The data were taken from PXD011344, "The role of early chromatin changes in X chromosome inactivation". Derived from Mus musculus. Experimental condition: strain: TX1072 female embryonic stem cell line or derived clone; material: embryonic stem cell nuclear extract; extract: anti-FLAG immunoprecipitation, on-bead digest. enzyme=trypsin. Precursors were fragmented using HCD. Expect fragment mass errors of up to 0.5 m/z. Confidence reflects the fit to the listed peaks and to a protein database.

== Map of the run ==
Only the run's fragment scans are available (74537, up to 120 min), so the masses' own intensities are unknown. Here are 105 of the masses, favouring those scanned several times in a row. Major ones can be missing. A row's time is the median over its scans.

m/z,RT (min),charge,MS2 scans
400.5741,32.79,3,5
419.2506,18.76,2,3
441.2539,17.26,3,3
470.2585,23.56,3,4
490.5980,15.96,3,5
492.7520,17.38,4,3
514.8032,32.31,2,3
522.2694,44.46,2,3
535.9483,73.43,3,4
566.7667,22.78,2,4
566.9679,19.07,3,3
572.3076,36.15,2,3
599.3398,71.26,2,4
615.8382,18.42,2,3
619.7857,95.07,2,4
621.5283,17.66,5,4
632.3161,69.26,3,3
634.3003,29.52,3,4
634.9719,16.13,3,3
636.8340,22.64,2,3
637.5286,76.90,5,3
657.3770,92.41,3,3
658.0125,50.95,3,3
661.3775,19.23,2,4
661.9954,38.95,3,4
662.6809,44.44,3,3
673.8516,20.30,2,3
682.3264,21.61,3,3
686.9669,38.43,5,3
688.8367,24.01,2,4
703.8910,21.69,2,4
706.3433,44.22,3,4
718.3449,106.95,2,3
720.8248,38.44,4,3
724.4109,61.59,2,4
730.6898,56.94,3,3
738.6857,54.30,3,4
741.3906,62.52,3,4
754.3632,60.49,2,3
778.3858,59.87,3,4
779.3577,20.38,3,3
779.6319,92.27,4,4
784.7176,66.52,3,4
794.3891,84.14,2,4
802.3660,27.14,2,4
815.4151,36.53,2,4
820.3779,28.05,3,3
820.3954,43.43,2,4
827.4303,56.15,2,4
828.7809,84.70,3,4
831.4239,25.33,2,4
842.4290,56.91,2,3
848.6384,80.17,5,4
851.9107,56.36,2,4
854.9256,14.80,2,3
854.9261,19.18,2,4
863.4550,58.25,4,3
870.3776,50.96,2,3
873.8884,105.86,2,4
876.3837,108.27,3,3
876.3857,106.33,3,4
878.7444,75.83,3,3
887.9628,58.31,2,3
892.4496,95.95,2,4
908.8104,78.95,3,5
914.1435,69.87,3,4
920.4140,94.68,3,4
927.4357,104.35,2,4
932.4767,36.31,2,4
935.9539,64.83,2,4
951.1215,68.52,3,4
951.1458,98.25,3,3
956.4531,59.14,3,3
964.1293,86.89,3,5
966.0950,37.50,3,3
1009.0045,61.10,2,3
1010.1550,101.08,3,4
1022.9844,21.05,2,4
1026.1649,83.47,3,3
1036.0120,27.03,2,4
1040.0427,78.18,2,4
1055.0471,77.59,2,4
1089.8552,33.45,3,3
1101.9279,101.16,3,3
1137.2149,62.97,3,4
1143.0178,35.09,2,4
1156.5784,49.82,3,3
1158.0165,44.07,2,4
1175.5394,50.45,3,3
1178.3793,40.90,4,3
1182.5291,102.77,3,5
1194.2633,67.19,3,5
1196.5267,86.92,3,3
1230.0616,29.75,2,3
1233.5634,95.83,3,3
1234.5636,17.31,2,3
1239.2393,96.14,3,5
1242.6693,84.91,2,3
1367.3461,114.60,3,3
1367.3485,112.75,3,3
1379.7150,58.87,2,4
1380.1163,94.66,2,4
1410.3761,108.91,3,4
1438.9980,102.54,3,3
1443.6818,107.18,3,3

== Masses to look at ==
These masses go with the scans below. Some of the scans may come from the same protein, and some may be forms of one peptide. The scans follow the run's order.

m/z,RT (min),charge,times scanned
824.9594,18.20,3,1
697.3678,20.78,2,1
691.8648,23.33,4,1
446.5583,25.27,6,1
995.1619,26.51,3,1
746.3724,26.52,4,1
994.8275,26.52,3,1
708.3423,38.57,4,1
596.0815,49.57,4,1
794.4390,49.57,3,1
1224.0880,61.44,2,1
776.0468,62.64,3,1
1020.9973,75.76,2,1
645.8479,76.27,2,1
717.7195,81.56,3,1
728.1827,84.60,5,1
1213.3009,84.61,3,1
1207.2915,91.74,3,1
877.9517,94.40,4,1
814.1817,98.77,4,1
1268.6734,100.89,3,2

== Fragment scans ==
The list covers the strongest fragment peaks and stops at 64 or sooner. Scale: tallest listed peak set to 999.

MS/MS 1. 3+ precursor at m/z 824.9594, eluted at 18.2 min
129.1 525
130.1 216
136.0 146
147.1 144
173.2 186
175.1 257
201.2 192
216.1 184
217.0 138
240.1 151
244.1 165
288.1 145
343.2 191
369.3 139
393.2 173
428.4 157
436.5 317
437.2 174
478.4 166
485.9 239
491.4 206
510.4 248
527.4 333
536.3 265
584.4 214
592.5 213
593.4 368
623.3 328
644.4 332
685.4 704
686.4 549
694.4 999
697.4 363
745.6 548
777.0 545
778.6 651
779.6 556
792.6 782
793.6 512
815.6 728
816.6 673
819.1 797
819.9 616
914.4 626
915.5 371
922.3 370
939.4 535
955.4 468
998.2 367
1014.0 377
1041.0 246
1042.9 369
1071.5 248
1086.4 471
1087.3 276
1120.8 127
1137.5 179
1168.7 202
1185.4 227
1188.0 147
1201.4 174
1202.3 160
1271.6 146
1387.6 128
Fragment assignments: y1 (175.1); y3 (393.2); y5 (623.3); y8 (939.4); y9 (1086.4); y10 (1201.4); b6²⁺ (428.4); b7²⁺ (485.9); b8 (1071.5); b8²⁺ (536.3); b9 (1185.4); b9²⁺ (593.4); b11 (1387.6); b11²⁺ (694.4); b17²⁺ (1041.0); y2-H2O (244.1); b11-H2O²⁺ (685.4); prec-H2O³⁺ (819.1); Y immonium (136.0); y9 M+1 (1087.3); y10 M+1 (1202.3)
First choice: [Acetyl]-MYHHEDDTNSDM[Oxidation]NSDDDMSR
Conf.: very likely
Source protein: Paternally-expressed gene 3 protein (Peg3, Q3URU2)

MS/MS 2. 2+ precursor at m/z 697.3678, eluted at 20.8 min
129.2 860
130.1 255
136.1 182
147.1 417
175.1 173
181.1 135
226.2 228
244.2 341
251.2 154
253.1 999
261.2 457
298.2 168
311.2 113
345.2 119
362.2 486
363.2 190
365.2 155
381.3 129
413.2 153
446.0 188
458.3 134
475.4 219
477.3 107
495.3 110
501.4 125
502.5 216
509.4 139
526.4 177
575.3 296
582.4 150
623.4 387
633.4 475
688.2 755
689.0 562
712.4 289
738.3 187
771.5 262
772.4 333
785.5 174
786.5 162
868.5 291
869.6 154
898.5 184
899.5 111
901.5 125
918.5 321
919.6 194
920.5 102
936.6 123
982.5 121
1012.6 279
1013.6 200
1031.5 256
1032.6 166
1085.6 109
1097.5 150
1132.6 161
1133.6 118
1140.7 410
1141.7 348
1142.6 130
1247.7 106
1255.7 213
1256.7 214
Fragment assignments: y1 (147.1); y2 (261.2); y3 (362.2); y4 (475.4); y6 (785.5); y7 (898.5); y8 (1012.6); y9 (1140.7); y10 (1255.7); b2 (253.1); b3 (381.3); b4 (495.3); b6 (771.5); b7 (918.5); b8 (1031.5); b9 (1132.6); y1-H2O (129.2); y2-NH3 (244.2); y3-NH3 (345.2); b4-H2O (477.3); b7-NH3 (901.5); prec-H2O²⁺ (688.2); Y immonium (136.1); y7 M+1 (899.5); b7 M+1 (919.6); b8 M+1 (1032.6); b9 M+1 (1133.6); y9 M+1 (1141.7)
First choice: HDKNLYFLTNK isolated at M+1
Conf.: near certain
Source protein: Protein EFR3 homolog A (Efr3a, Q8BG67)

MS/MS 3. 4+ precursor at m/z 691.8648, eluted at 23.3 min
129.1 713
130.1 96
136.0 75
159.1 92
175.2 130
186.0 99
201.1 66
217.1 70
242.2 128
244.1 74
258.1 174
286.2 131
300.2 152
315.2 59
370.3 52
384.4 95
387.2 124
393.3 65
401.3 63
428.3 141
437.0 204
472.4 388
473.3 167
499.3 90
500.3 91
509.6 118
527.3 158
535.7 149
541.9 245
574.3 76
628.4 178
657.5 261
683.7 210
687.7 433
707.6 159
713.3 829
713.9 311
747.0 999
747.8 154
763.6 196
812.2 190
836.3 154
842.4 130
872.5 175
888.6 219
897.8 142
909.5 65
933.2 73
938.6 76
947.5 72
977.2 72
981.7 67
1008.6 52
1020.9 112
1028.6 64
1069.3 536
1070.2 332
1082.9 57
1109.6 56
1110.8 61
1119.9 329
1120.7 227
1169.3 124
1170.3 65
Fragment assignments: y1 (175.2); y4 (472.4); y6 (657.5); y7²⁺ (393.3); y8 (872.5); y8²⁺ (437.0); y15²⁺ (763.6); y15³⁺ (509.6); y16²⁺ (812.2); y16³⁺ (541.9); y19²⁺ (977.2); y20²⁺ (1020.9); y21²⁺ (1069.3); y21³⁺ (713.3); y22²⁺ (1119.9); y22³⁺ (747.0); y23²⁺ (1169.3); b2 (242.2); b3 (428.3); b4 (527.3); b5 (628.4); b9 (1028.6); b17²⁺ (897.8); b21²⁺ (1082.9); y22-H2O²⁺ (1110.8); b17-H2O²⁺ (888.6); b19-H2O²⁺ (981.7); a4 (499.3); prec-H2O⁴⁺ (687.7); W immonium (159.1); y4 M+1 (473.3)
First choice: KLWVTPSSENPHGATSTVSQGKPSLR
Conf.: near certain
Source protein: Tight junction protein 1 (Tjp1, A0A0U1RPB2)

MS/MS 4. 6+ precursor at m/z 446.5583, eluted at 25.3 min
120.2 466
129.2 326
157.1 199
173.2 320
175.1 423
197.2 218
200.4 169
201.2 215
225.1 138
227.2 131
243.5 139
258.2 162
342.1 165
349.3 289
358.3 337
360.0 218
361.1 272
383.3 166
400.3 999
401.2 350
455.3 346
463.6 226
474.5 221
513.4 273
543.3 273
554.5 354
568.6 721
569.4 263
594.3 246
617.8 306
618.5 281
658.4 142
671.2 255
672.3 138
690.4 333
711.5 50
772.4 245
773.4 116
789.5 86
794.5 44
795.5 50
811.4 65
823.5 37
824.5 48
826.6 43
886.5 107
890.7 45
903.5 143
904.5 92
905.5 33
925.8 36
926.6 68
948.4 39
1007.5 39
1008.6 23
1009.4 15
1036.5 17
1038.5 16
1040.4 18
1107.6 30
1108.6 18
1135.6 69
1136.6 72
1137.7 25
Fragment assignments: y1 (175.1); y3 (349.3); y5 (543.3); y6 (671.2); y7 (772.4); y8 (903.5); y9 (1040.4); y12³⁺ (474.5); y15²⁺ (890.7); y15³⁺ (594.3); y16³⁺ (617.8); b2 (227.2); b7 (711.5); b8 (824.5); b16²⁺ (886.5); y1-H2O (157.1); b10-NH3 (1007.5); y6 M+1 (672.3); y7 M+1 (773.4); y8 M+1 (904.5); b10-NH3 M+1 (1008.6)
First choice: LLSLGVQLAEDDRHSHMTQGHSSR
Conf.: near certain
Source protein: Paternally-expressed gene 3 protein (Peg3, Q3URU2)

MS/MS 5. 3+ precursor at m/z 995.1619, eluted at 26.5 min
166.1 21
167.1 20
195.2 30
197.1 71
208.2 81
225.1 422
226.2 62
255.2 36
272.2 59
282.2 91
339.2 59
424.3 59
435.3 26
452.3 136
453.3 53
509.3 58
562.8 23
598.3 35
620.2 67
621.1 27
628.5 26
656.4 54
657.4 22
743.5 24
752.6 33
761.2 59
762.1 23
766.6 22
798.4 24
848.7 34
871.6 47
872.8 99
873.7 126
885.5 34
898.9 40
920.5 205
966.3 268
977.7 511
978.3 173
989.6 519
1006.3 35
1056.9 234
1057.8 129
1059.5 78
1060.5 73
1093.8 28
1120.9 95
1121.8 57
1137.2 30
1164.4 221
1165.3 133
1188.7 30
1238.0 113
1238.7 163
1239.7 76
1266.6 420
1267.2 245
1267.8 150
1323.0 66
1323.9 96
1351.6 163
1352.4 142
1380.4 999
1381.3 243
Fragment assignments: y2 (272.2); y3 (435.3); y4 (598.3); y6 (798.4); y7 (885.5); y9 (1059.5); y10 (1188.7); y19²⁺ (1056.9); y20²⁺ (1120.9); y21²⁺ (1164.4); y22²⁺ (1238.0); y23²⁺ (1266.6); y25²⁺ (1351.6); y26²⁺ (1380.4); y26³⁺ (920.5); y27³⁺ (966.3); b2 (225.1); b3 (282.2); b4 (339.2); b5 (452.3); b6 (509.3); b7 (656.4); b8 (743.5); b9 (871.6); b11²⁺ (562.8); b15²⁺ (761.2); b22²⁺ (1093.8); b23²⁺ (1137.2); a2 (197.1); prec-H2O³⁺ (989.6); b5 M+1 (453.3); b7 M+1 (657.4)
First choice: SHGGLGFSKPRPVAESSTQ[Deamidated]SSSSIYYPR
Conf.: likely
Source protein: Paternally-expressed gene 3 protein (Peg3, Q3URU2), if the peptide is right

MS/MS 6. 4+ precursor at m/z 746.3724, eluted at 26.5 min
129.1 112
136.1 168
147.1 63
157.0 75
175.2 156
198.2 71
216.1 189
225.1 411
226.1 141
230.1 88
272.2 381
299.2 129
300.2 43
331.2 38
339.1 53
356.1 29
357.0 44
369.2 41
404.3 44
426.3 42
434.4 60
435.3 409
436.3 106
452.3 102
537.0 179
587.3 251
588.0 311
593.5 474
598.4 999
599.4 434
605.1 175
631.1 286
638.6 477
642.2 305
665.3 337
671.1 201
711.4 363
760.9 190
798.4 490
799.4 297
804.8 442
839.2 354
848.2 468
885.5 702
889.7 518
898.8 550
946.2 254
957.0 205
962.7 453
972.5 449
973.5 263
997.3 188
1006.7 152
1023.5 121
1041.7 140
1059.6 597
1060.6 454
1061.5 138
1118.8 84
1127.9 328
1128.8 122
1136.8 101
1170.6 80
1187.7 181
Fragment assignments: y1 (175.2); y2 (272.2); y3 (435.3); y4 (598.4); y5 (711.4); y5²⁺ (356.1); y6 (798.4); y7 (885.5); y8 (972.5); y9 (1059.6); y10 (1187.7); b2 (225.1); b4 (339.1); b5 (452.3); b15²⁺ (760.9); b16²⁺ (804.8); b16³⁺ (537.0); b17²⁺ (848.2); b18²⁺ (898.8); b19²⁺ (962.7); b19³⁺ (642.2); b20³⁺ (671.1); b23²⁺ (1136.8); y10-NH3 (1170.6); b18-H2O²⁺ (889.7); Y immonium (136.1); y4 M+1 (599.4); y6 M+1 (799.4); y8 M+1 (973.5); y9 M+1 (1060.6)
First choice: SHGGLGFSKPRPVAESSTQSSSSIYYPR
Conf.: near certain
Source protein: Paternally-expressed gene 3 protein (Peg3, Q3URU2)

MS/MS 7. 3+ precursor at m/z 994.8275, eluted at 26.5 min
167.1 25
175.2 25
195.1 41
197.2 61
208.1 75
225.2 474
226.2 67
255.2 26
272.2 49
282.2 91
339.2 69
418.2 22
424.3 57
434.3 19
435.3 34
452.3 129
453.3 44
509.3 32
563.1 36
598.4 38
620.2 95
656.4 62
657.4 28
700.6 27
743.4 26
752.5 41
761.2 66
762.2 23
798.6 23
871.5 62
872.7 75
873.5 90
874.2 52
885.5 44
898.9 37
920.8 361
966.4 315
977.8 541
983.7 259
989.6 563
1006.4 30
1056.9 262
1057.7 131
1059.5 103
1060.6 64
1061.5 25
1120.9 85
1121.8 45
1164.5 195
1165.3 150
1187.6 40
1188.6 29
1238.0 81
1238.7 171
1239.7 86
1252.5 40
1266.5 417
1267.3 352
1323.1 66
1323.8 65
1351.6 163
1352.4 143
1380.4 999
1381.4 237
Same neutral mass as scan 6, in a different charge state and at about the same time. Shared peaks include scan 6's y1, y2, y3, y4, y6, y7, y9 and y10.
Fragment assignments: y1 (175.2); y2 (272.2); y3 (435.3); y4 (598.4); y6 (798.6); y7 (885.5); y9 (1059.5); y10 (1187.6); y19²⁺ (1056.9); y20²⁺ (1120.9); y21²⁺ (1164.5); y22²⁺ (1238.0); y23²⁺ (1266.5); y25²⁺ (1351.6); b2 (225.2); b3 (282.2); b4 (339.2); b5 (452.3); b6 (509.3); b7 (656.4); b8 (743.4); b9 (871.5); b15²⁺ (761.2); y3-NH3 (418.2); b5-H2O (434.3); a2 (197.2); a5 (424.3); b5 M+1 (453.3); b7 M+1 (657.4); y9 M+1 (1060.6); y10 M+1 (1188.6)
First choice: SHGGLGFSKPRPVAESSTQSSSSIYYPR
Conf.: near certain
Source protein: Paternally-expressed gene 3 protein (Peg3, Q3URU2)

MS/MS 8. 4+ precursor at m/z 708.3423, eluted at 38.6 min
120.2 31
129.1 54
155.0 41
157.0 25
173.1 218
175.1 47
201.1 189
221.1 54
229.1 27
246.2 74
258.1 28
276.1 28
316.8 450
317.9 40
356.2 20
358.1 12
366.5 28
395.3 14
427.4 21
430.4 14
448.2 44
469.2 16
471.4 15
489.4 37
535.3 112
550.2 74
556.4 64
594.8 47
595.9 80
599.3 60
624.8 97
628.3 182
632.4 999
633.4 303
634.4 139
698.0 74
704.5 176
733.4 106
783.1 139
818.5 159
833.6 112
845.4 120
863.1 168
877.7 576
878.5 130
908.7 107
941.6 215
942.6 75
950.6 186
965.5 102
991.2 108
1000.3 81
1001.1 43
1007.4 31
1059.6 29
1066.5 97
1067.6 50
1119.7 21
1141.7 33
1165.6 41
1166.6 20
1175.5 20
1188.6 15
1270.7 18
Fragment assignments: y1 (175.1); y4 (448.2); y5 (535.3); y6 (632.4); y6²⁺ (316.8); y8 (818.5); y9 (965.5); y10 (1066.5); y11 (1165.6); y24³⁺ (845.4); y25³⁺ (877.7); b2 (201.1); b4 (395.3); b16²⁺ (833.6); b19²⁺ (1007.4); y1-H2O (157.0); a2 (173.1); F immonium (120.2); y6 M+1 (633.4); y10 M+1 (1067.6); y11 M+1 (1166.6)
First choice: AEPPSLSGESHDSKQDVTFSVPSSSVR
Conf.: near certain
Source protein: Paternally-expressed gene 3 protein (Peg3, Q3URU2)

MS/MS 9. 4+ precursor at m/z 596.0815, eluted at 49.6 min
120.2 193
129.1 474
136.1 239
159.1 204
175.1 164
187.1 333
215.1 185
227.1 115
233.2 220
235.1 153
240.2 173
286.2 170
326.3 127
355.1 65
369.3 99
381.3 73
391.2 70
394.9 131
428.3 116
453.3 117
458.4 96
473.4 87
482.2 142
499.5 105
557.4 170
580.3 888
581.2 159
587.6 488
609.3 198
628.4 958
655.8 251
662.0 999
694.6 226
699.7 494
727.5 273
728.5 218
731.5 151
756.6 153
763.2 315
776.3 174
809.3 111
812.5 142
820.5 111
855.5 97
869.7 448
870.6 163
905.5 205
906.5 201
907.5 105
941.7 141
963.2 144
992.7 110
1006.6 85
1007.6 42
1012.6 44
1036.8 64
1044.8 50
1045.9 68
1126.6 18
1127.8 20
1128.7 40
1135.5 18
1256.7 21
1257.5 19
Fragment assignments: y1 (175.1); y5 (557.4); y7 (727.5); y8 (855.5); y8²⁺ (428.3); y10²⁺ (499.5); y14²⁺ (756.6); y16²⁺ (869.7); y16³⁺ (580.3); y19³⁺ (662.0); y20³⁺ (699.7); b2 (187.1); b3 (286.2); b11 (1126.6); y3-H2O (369.3); b4-H2O (381.3); a2 (159.1); b5-H2O or y4-H2O (482.2); y17³⁺ or b18³⁺ (609.3); y18²⁺ or b19²⁺ (941.7)
First choice: EGVLTGSPEQKEEAAKGLGLVIR
Conf.: near certain
Source protein: Stalled ribosome sensor GCN1 (Gcn1, E9PVA8)

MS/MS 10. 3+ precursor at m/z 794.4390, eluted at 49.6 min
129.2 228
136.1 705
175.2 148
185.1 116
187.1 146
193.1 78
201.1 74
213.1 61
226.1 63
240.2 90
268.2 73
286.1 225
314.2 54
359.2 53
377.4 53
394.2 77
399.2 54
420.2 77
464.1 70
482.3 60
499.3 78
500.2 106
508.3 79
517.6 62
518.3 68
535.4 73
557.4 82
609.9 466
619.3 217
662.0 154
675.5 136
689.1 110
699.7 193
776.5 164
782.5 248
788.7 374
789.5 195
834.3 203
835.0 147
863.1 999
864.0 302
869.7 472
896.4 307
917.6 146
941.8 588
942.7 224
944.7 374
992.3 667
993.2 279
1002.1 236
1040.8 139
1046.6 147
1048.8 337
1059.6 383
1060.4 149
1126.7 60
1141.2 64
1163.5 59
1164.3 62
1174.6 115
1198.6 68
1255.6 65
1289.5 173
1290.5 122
The same neutral mass as scan 9, in a different charge state and at about the same time. Shared peaks include that scan's b2, b3, y1, y16²⁺, y19³⁺ and y20³⁺.
Fragment assignments: y1 (175.2); y9²⁺ (464.1); y16²⁺ (869.7); y19²⁺ (992.3); y19³⁺ (662.0); y20²⁺ (1048.8); y20³⁺ (699.7); b2 (187.1); b3 (286.1); b4 (399.2); b3-H2O (268.2); b5 or y4 (500.2); y5 or b6 (557.4); b12-H2O²⁺ or y12-H2O²⁺ (619.3); y18²⁺ or b19²⁺ (941.8); prec-H2O³⁺ (788.7)
First choice: EGVLTGSPEQKEEAAKGLGLVIR
Conf.: near certain
Source protein: Stalled ribosome sensor GCN1 (Gcn1, E9PVA8)

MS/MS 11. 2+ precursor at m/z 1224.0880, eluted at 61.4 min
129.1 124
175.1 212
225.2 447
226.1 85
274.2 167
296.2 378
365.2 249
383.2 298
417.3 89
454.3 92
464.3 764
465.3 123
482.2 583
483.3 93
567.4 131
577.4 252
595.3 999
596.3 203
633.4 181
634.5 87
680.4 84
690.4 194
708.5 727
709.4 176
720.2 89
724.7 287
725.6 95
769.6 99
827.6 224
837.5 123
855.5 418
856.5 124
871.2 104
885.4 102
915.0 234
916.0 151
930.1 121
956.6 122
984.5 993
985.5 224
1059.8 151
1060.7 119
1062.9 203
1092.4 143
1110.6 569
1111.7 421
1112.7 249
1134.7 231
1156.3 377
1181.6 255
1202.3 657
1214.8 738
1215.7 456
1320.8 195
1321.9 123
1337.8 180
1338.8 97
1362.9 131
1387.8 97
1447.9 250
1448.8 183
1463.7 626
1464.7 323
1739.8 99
Fragment assignments: y1 (175.1); y3 (417.3); y10 (1110.6); y11 (1181.6); y14 (1463.7); y16 (1739.8); b2 (225.2); b3 (296.2); b4 (383.2); b5 (482.2); b6 (595.3); b7 (708.5); b8 (855.5); b9 (984.5); b13 (1337.8); y10-H2O (1092.4); b4-H2O (365.2); b5-H2O (464.3); b6-H2O (577.4); b7-H2O (690.4); b8-H2O (837.5); b11-H2O (1134.7); a5 (454.3); a6 (567.4); a7 (680.4); a8 or y7 (827.6); y8 or a9 (956.6); prec-H2O²⁺ (1214.8); b5-H2O M+1 (465.3); b5 M+1 (483.3); b6 M+1 (596.3); b7 M+1 (709.4); b8 M+1 (856.5); b9 M+1 (985.5); y10 M+1 (1111.7); b13 M+1 (1338.8); y14 M+1 (1464.7)
First choice: SHASVIIFEPANAPGECSGYIER
Conf.: near certain
Source protein: Paternally-expressed gene 3 protein (Peg3, Q3URU2)

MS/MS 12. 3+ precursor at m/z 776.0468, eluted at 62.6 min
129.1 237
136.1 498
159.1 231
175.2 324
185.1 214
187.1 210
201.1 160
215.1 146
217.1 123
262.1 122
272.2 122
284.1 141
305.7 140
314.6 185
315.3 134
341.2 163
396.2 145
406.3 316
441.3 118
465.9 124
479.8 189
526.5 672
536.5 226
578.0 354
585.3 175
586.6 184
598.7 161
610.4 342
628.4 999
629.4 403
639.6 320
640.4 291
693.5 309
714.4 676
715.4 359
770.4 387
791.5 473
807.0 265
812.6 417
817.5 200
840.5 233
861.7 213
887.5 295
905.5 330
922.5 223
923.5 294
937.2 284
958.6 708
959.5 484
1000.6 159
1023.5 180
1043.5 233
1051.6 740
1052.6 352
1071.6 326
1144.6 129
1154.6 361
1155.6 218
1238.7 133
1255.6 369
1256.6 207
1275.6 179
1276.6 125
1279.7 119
Fragment assignments: y5 (693.5); y6 (840.5); y8 (1051.6); y8²⁺ (526.5); y9 (1154.6); y9²⁺ (578.0); y10 (1255.6); y10²⁺ (628.4); y13²⁺ (807.0); b5 (585.3); b6 (714.4); b7²⁺ (406.3); b8 (958.6); b8²⁺ (479.8); b9 (1071.6); b9²⁺ (536.5); b11 (1275.6); b14²⁺ (817.5); y1-H2O (129.1); prec-H2O³⁺ (770.4); b6 M+1 (715.4); b8 M+1 (959.5); y8 M+1 (1052.6); y9 M+1 (1155.6); y10 M+1 (1256.6); b11 M+1 (1276.6)
First choice: ERELGEPFLTCPNFNEFRK
Conf.: near certain
Source protein: Paternally-expressed gene 3 protein (Peg3, Q3URU2)

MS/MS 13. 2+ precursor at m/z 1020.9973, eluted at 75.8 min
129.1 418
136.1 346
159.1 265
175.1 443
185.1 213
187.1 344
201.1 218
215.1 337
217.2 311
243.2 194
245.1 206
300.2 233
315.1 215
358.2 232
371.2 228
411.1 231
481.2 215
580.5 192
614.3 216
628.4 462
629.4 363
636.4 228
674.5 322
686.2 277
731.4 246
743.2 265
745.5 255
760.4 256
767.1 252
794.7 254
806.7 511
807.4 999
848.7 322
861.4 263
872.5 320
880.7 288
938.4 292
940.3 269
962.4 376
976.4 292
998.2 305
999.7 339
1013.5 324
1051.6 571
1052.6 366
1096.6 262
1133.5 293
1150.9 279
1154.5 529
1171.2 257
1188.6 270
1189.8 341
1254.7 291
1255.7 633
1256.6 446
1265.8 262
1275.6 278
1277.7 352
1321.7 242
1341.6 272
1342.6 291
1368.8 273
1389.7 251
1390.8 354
Relative to scan 12, the neutral mass is about 285.14 Da lighter. Shared peaks include that scan's y8, y9, y10 and y10²⁺. Moved by the same mass: that scan's b5 to 300.2 (b3 here).
Fragment assignments: y8 (1051.6); y9 (1154.5); y10 (1255.7); y10²⁺ (628.4); y11 (1368.8); b2 (243.2); b3 (300.2); y1-H2O (129.1); b4-H2O (411.1); a2 (215.1); y8 M+1 (1052.6); y10 M+1 (1256.6)
First choice: ELGEPFLTCPNFNEFRK
Conf.: very likely
Source protein: Paternally-expressed gene 3 protein (Peg3, Q3URU2)

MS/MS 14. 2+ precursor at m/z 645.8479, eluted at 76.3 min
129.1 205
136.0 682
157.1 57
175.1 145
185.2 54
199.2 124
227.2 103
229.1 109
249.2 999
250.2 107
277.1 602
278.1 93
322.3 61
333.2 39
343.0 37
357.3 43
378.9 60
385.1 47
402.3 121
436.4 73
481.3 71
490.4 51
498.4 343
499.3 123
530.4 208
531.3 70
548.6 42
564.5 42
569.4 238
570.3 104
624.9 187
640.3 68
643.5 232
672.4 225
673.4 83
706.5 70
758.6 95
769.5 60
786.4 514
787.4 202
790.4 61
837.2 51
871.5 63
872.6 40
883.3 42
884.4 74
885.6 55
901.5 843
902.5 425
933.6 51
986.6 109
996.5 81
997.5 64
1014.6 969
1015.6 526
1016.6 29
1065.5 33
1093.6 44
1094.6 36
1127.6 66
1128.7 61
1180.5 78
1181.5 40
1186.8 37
Fragment assignments: y1 (175.1); y4 (498.4); y5 (569.4); y6 (672.4); y7 (786.4); y8 (901.5); y9 (1014.6); y10 (1127.6); y10²⁺ (564.5); b2 (277.1); y1-H2O (157.1); y4-NH3 (481.3); y7-NH3 (769.5); y8-NH3 (884.4); y9-H2O (996.5); b9-NH3 (986.6); a2 (249.2); y4 M+1 (499.3); y5 M+1 (570.3); y6 M+1 (673.4); y7 M+1 (787.4); y8 M+1 (902.5); y9 M+1 (1015.6)
First choice: YLLDNCAPLLR
Conf.: near certain
Source protein: Stalled ribosome sensor GCN1 (Gcn1, E9PVA8)

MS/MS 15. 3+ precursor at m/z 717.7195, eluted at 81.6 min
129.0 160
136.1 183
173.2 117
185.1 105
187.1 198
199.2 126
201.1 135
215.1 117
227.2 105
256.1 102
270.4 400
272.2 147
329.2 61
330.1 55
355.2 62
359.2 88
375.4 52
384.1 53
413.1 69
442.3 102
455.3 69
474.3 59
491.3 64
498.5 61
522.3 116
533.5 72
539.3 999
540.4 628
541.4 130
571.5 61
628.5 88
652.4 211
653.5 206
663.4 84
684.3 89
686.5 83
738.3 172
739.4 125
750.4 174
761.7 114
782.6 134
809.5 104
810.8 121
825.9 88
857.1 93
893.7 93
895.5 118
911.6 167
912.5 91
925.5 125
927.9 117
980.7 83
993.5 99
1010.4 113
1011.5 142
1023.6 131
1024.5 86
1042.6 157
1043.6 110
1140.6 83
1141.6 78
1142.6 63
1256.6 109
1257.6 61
Fragment assignments: y2 (272.2); y4 (442.3); y5 (539.3); y5²⁺ (270.4); y6 (652.4); y8 (895.5); b2 (227.2); b3 (355.2); b7 (809.5); b10 (1140.6); b11²⁺ (628.5); y5-NH3 (522.3); b9-H2O (1023.6); a2 (199.2); a4 (474.3); b9-H2O M+1 (1024.5)
First choice: LLQFHVATMVDNELPGLPR isolated at M+1
Conf.: very likely
Source protein: DNA-directed RNA polymerase II subunit RPB1 (Polr2a, P08775)

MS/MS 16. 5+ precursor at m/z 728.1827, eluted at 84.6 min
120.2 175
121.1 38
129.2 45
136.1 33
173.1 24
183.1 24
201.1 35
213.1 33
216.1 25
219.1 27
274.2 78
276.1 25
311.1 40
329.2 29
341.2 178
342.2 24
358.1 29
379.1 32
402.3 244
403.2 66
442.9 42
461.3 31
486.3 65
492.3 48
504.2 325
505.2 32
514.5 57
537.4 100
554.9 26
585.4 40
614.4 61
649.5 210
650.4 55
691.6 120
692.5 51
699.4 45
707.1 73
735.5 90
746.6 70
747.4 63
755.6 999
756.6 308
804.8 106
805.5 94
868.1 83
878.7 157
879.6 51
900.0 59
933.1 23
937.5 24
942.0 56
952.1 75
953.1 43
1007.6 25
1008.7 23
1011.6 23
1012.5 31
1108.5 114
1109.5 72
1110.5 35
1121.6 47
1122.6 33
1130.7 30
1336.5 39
Fragment assignments: y3 (402.3); y5 (614.4); y7²⁺ (442.9); y11²⁺ (649.5); y13²⁺ (755.6); y14²⁺ (804.8); y15²⁺ (878.7); y16²⁺ (952.1); b2 (201.1); b3 (329.2); b4 (492.3); b10 (1121.6); b15²⁺ (868.1); y1-H2O (129.2); b2-H2O (183.1); b3-H2O (311.1); a2 (173.1); F immonium (120.2); Y immonium (136.1); y3 M+1 (403.2); b10 M+1 (1122.6)
First choice: LSQYLDSSQVKPLFQFFVPDALNDRNPDVRK
Conf.: near certain
Source protein: Stalled ribosome sensor GCN1 (Gcn1, E9PVA8)

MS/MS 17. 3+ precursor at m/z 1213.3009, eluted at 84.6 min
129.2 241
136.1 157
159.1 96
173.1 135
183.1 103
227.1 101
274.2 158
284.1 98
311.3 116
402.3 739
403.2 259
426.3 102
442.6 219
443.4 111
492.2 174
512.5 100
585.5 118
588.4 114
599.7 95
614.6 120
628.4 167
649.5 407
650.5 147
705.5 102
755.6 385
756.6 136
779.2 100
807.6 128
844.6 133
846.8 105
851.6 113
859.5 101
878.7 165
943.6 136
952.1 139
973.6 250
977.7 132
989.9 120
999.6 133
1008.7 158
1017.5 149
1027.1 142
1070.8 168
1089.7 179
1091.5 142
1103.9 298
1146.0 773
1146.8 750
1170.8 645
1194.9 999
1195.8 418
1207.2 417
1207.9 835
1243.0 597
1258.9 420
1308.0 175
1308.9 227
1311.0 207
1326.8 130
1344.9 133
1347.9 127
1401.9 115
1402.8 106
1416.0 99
Fragment assignments: y3 (402.3); y5 (614.6); y8 (999.6); y11²⁺ (649.5); y13²⁺ (755.6); y15²⁺ (878.7); y16²⁺ (952.1); y18²⁺ (1089.7); y19²⁺ (1146.0); y20²⁺ (1194.9); y21²⁺ (1258.9); y24²⁺ (1416.0); y25³⁺ (973.6); b4 (492.2); b20²⁺ (1170.8); b26³⁺ (1008.7); y1-H2O (129.2); b2-H2O (183.1); b3-H2O (311.3); a2 (173.1); prec-H2O³⁺ (1207.2); Y immonium (136.1); y3 M+1 (403.2)
First choice: LSQYLDSSQVKPLFQFFVPDALNDRNPDVRK isolated at M+1
Conf.: near certain
Source protein: Stalled ribosome sensor GCN1 (Gcn1, E9PVA8)

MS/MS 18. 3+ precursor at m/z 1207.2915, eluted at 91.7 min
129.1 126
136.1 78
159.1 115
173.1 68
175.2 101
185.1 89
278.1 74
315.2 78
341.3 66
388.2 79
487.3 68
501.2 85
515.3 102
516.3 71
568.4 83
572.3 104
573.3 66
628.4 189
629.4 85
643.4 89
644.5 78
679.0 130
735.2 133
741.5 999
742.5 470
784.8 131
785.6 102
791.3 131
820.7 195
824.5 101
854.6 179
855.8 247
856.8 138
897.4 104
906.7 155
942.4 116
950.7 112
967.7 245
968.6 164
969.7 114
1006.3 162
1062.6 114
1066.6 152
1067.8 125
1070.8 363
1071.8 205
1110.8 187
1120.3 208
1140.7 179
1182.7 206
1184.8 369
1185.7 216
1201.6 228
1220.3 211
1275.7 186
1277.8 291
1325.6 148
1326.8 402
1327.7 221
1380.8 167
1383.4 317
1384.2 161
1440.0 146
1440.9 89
Fragment assignments: y1 (175.2); y5 (644.5); y6 (741.5); y7 (854.6); y8 (967.7); y12 (1380.8); b4 (515.3); b7 (897.4); b10 (1140.7); b12²⁺ (679.0); b15²⁺ (820.7); b16²⁺ (855.8); b17²⁺ (906.7); b18²⁺ (942.4); b18³⁺ (628.4); b19²⁺ (1006.3); b20²⁺ (1070.8); b21²⁺ (1120.3); b22²⁺ (1184.8); b23²⁺ (1220.3); b25²⁺ (1326.8); b26²⁺ (1383.4); y8-NH3 (950.7); a4 (487.3); y27²⁺ or b27²⁺ (1440.0); y6 M+1 (742.5); y8 M+1 (968.6)
First choice: MVFHPEREGGSEIVAATAQEVEANVLIPQEVLR isolated at M+1
Conf.: very likely
Source protein: Paternally-expressed gene 3 protein (Peg3, Q3URU2)

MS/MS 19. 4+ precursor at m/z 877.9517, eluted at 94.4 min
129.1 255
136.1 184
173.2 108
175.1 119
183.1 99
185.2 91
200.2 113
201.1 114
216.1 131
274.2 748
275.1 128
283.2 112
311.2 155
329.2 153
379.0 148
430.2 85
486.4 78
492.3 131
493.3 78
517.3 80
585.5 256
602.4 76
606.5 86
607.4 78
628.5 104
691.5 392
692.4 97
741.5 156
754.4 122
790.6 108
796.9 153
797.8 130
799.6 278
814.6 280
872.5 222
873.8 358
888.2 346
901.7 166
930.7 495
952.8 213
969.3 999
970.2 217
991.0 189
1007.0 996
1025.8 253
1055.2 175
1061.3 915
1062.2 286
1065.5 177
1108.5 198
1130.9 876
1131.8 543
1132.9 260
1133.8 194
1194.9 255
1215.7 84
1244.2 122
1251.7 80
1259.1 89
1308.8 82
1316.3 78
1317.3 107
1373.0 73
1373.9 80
Relative to scan 16, this peptide measures about 128.10 Da lighter. The peaks in common include that scan's b2, b3 and b4. Shifted by that mass, divided by the ion's charge: scan 16's y3 to 274.2 (y2 here), y5 to 486.4 (y4 here), y7²⁺ to 379.0 (y6²⁺ here), y11²⁺ to 585.5 (y10²⁺ here), y13²⁺ to 691.5 (y12²⁺ here).
Fragment assignments: y1 (175.1); y2 (274.2); y4 (486.4); y6²⁺ (379.0); y10²⁺ (585.5); y12²⁺ (691.5); y14²⁺ (814.6); y15²⁺ (888.2); y17²⁺ (1025.8); y19²⁺ (1130.9); y19³⁺ (754.4); y20²⁺ (1194.9); y20³⁺ (796.9); y21²⁺ (1244.2); y22³⁺ (872.5); y23³⁺ (901.7); y24³⁺ (930.7); y25³⁺ (969.3); y27³⁺ (1061.3); b2 (201.1); b3 (329.2); b4 (492.3); b2-H2O (183.1); b3-H2O (311.2); a2 (173.2); prec-H2O⁴⁺ (873.8); Y immonium (136.1)
First choice: LSQYLDSSQVKPLFQFFVPDALNDRNPDVR
Conf.: near certain
Source protein: Stalled ribosome sensor GCN1 (Gcn1, E9PVA8)

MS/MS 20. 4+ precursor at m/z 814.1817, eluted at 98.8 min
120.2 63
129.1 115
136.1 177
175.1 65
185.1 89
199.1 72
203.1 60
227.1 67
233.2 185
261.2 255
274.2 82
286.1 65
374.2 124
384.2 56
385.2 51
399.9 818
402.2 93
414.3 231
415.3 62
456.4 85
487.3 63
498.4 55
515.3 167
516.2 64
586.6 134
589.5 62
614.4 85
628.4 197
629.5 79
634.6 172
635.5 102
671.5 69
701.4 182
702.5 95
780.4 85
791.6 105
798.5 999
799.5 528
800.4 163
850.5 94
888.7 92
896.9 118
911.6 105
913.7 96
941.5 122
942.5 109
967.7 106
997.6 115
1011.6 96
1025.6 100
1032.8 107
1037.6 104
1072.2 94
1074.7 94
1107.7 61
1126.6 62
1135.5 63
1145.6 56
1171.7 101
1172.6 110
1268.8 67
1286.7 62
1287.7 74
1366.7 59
Fragment assignments: y4 (414.3); y6 (614.4); y7 (701.4); y8 (798.5); y8²⁺ (399.9); y9 (911.6); y9²⁺ (456.4); y10 (1074.7); y11 (1171.7); y11²⁺ (586.6); y20²⁺ (1072.2); b2 (203.1); b3 (274.2); b4 (402.2); b6 (628.4); y1-H2O (129.1); y8-H2O (780.4); b2-H2O (185.1); b4-H2O (384.2); a2 (175.1); a4 (374.2); a5 (487.3); b5 or y5 (515.3); Y immonium (136.1); y4 M+1 (415.3); b6 M+1 (629.5); y7 M+1 (702.5)
First choice: MAAQIIGNM[Oxidation]YSLTDQKDLAPYLPSVTPGLK isolated at M+2
Conf.: likely
Next best: MAAQIIGN[Deamidated]M[Oxidation]YSLTDQKDLAPYLPSVTPGLK isolated at M+1 (long shot)
The 1 Da shift has two readings: isotope or deamidation.
Source protein: Stalled ribosome sensor GCN1 (Gcn1, E9PVA8)

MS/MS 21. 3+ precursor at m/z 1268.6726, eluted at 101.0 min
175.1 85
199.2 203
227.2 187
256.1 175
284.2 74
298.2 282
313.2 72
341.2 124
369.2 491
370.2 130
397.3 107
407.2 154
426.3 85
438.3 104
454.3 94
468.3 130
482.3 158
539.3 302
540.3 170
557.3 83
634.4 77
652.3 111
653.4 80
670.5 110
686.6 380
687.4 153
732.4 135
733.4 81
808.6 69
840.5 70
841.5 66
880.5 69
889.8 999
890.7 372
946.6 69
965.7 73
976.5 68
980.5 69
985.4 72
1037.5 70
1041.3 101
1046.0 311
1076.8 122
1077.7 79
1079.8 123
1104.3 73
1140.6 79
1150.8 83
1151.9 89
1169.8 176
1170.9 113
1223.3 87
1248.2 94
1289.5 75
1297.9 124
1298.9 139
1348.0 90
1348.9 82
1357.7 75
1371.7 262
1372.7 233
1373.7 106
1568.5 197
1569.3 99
Fragment assignments: y1 (175.1); y7 (732.4); y9 (976.5); y13 (1371.7); y13²⁺ (686.6); y17²⁺ (889.8); y20²⁺ (1041.3); y21²⁺ (1076.8); y23²⁺ (1169.8); y26²⁺ (1348.0); b2 (227.2); b3 (298.2); b4 (369.2); b5 (482.3); b7 (670.5); b7-H2O (652.3); a2 (199.2); a4 (341.2); a5 (454.3); b4 M+1 (370.2); y7 M+1 (733.4); y13 M+1 (1372.7)
First choice: LIAALSTPSQQVQESVASCLPPLVPAVKEDAGGMIQR
Conf.: very likely
Source protein: Stalled ribosome sensor GCN1 (Gcn1, E9PVA8)

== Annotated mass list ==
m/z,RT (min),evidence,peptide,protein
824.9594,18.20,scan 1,[Acetyl]-MYHHEDDTNSDM[Oxidation]NSDDDMSR,Peg3
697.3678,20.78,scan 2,HDKNLYFLTNK isolated at M+1,Efr3a
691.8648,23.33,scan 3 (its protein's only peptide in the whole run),KLWVTPSSENPHGATSTVSQGKPSLR,Tjp1 (rests on one peptide)
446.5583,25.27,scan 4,LLSLGVQLAEDDRHSHMTQGHSSR,Peg3
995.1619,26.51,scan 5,SHGGLGFSKPRPVAESSTQ[Deamidated]SSSSIYYPR (uncertain),"Peg3, if the peptide is right"
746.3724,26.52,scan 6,SHGGLGFSKPRPVAESSTQSSSSIYYPR,Peg3
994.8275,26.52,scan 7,SHGGLGFSKPRPVAESSTQSSSSIYYPR,Peg3
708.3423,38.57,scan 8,AEPPSLSGESHDSKQDVTFSVPSSSVR,Peg3
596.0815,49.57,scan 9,EGVLTGSPEQKEEAAKGLGLVIR,Gcn1
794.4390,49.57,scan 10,EGVLTGSPEQKEEAAKGLGLVIR,Gcn1
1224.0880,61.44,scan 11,SHASVIIFEPANAPGECSGYIER,Peg3
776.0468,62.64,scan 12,ERELGEPFLTCPNFNEFRK,Peg3
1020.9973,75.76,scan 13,ELGEPFLTCPNFNEFRK,Peg3
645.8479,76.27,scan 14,YLLDNCAPLLR,Gcn1
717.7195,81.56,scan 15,LLQFHVATMVDNELPGLPR isolated at M+1,Polr2a
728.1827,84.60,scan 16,LSQYLDSSQVKPLFQFFVPDALNDRNPDVRK,Gcn1
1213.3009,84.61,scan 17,LSQYLDSSQVKPLFQFFVPDALNDRNPDVRK isolated at M+1,Gcn1
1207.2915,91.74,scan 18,MVFHPEREGGSEIVAATAQEVEANVLIPQEVLR isolated at M+1,Peg3
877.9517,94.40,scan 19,LSQYLDSSQVKPLFQFFVPDALNDRNPDVR,Gcn1
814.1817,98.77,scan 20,MAAQIIGNM[Oxidation]YSLTDQKDLAPYLPSVTPGLK isolated at M+2 (uncertain),Gcn1
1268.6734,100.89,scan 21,LIAALSTPSQQVQESVASCLPPLVPAVKEDAGGMIQR,Gcn1

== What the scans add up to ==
- Scans 1, 4, 6, 7, 8, 11, 12, 13 and 18: 8 peptides of Paternally-expressed gene 3 protein (Peg3, Q3URU2). These scans cover residues 1-20, 129-152, 494-512, 676-703, 784-810, 1336-1368 and 1509-1531 of its 1571 residues. Scan 5 may belong here too.
- Scans 9, 10, 14, 16, 17, 19, 20 and 21: 6 peptides of Stalled ribosome sensor GCN1 (Gcn1, E9PVA8). These scans cover residues 241-251, 1244-1274, 1344-1380, 1634-1663 and 2270-2292 of its 2671 residues.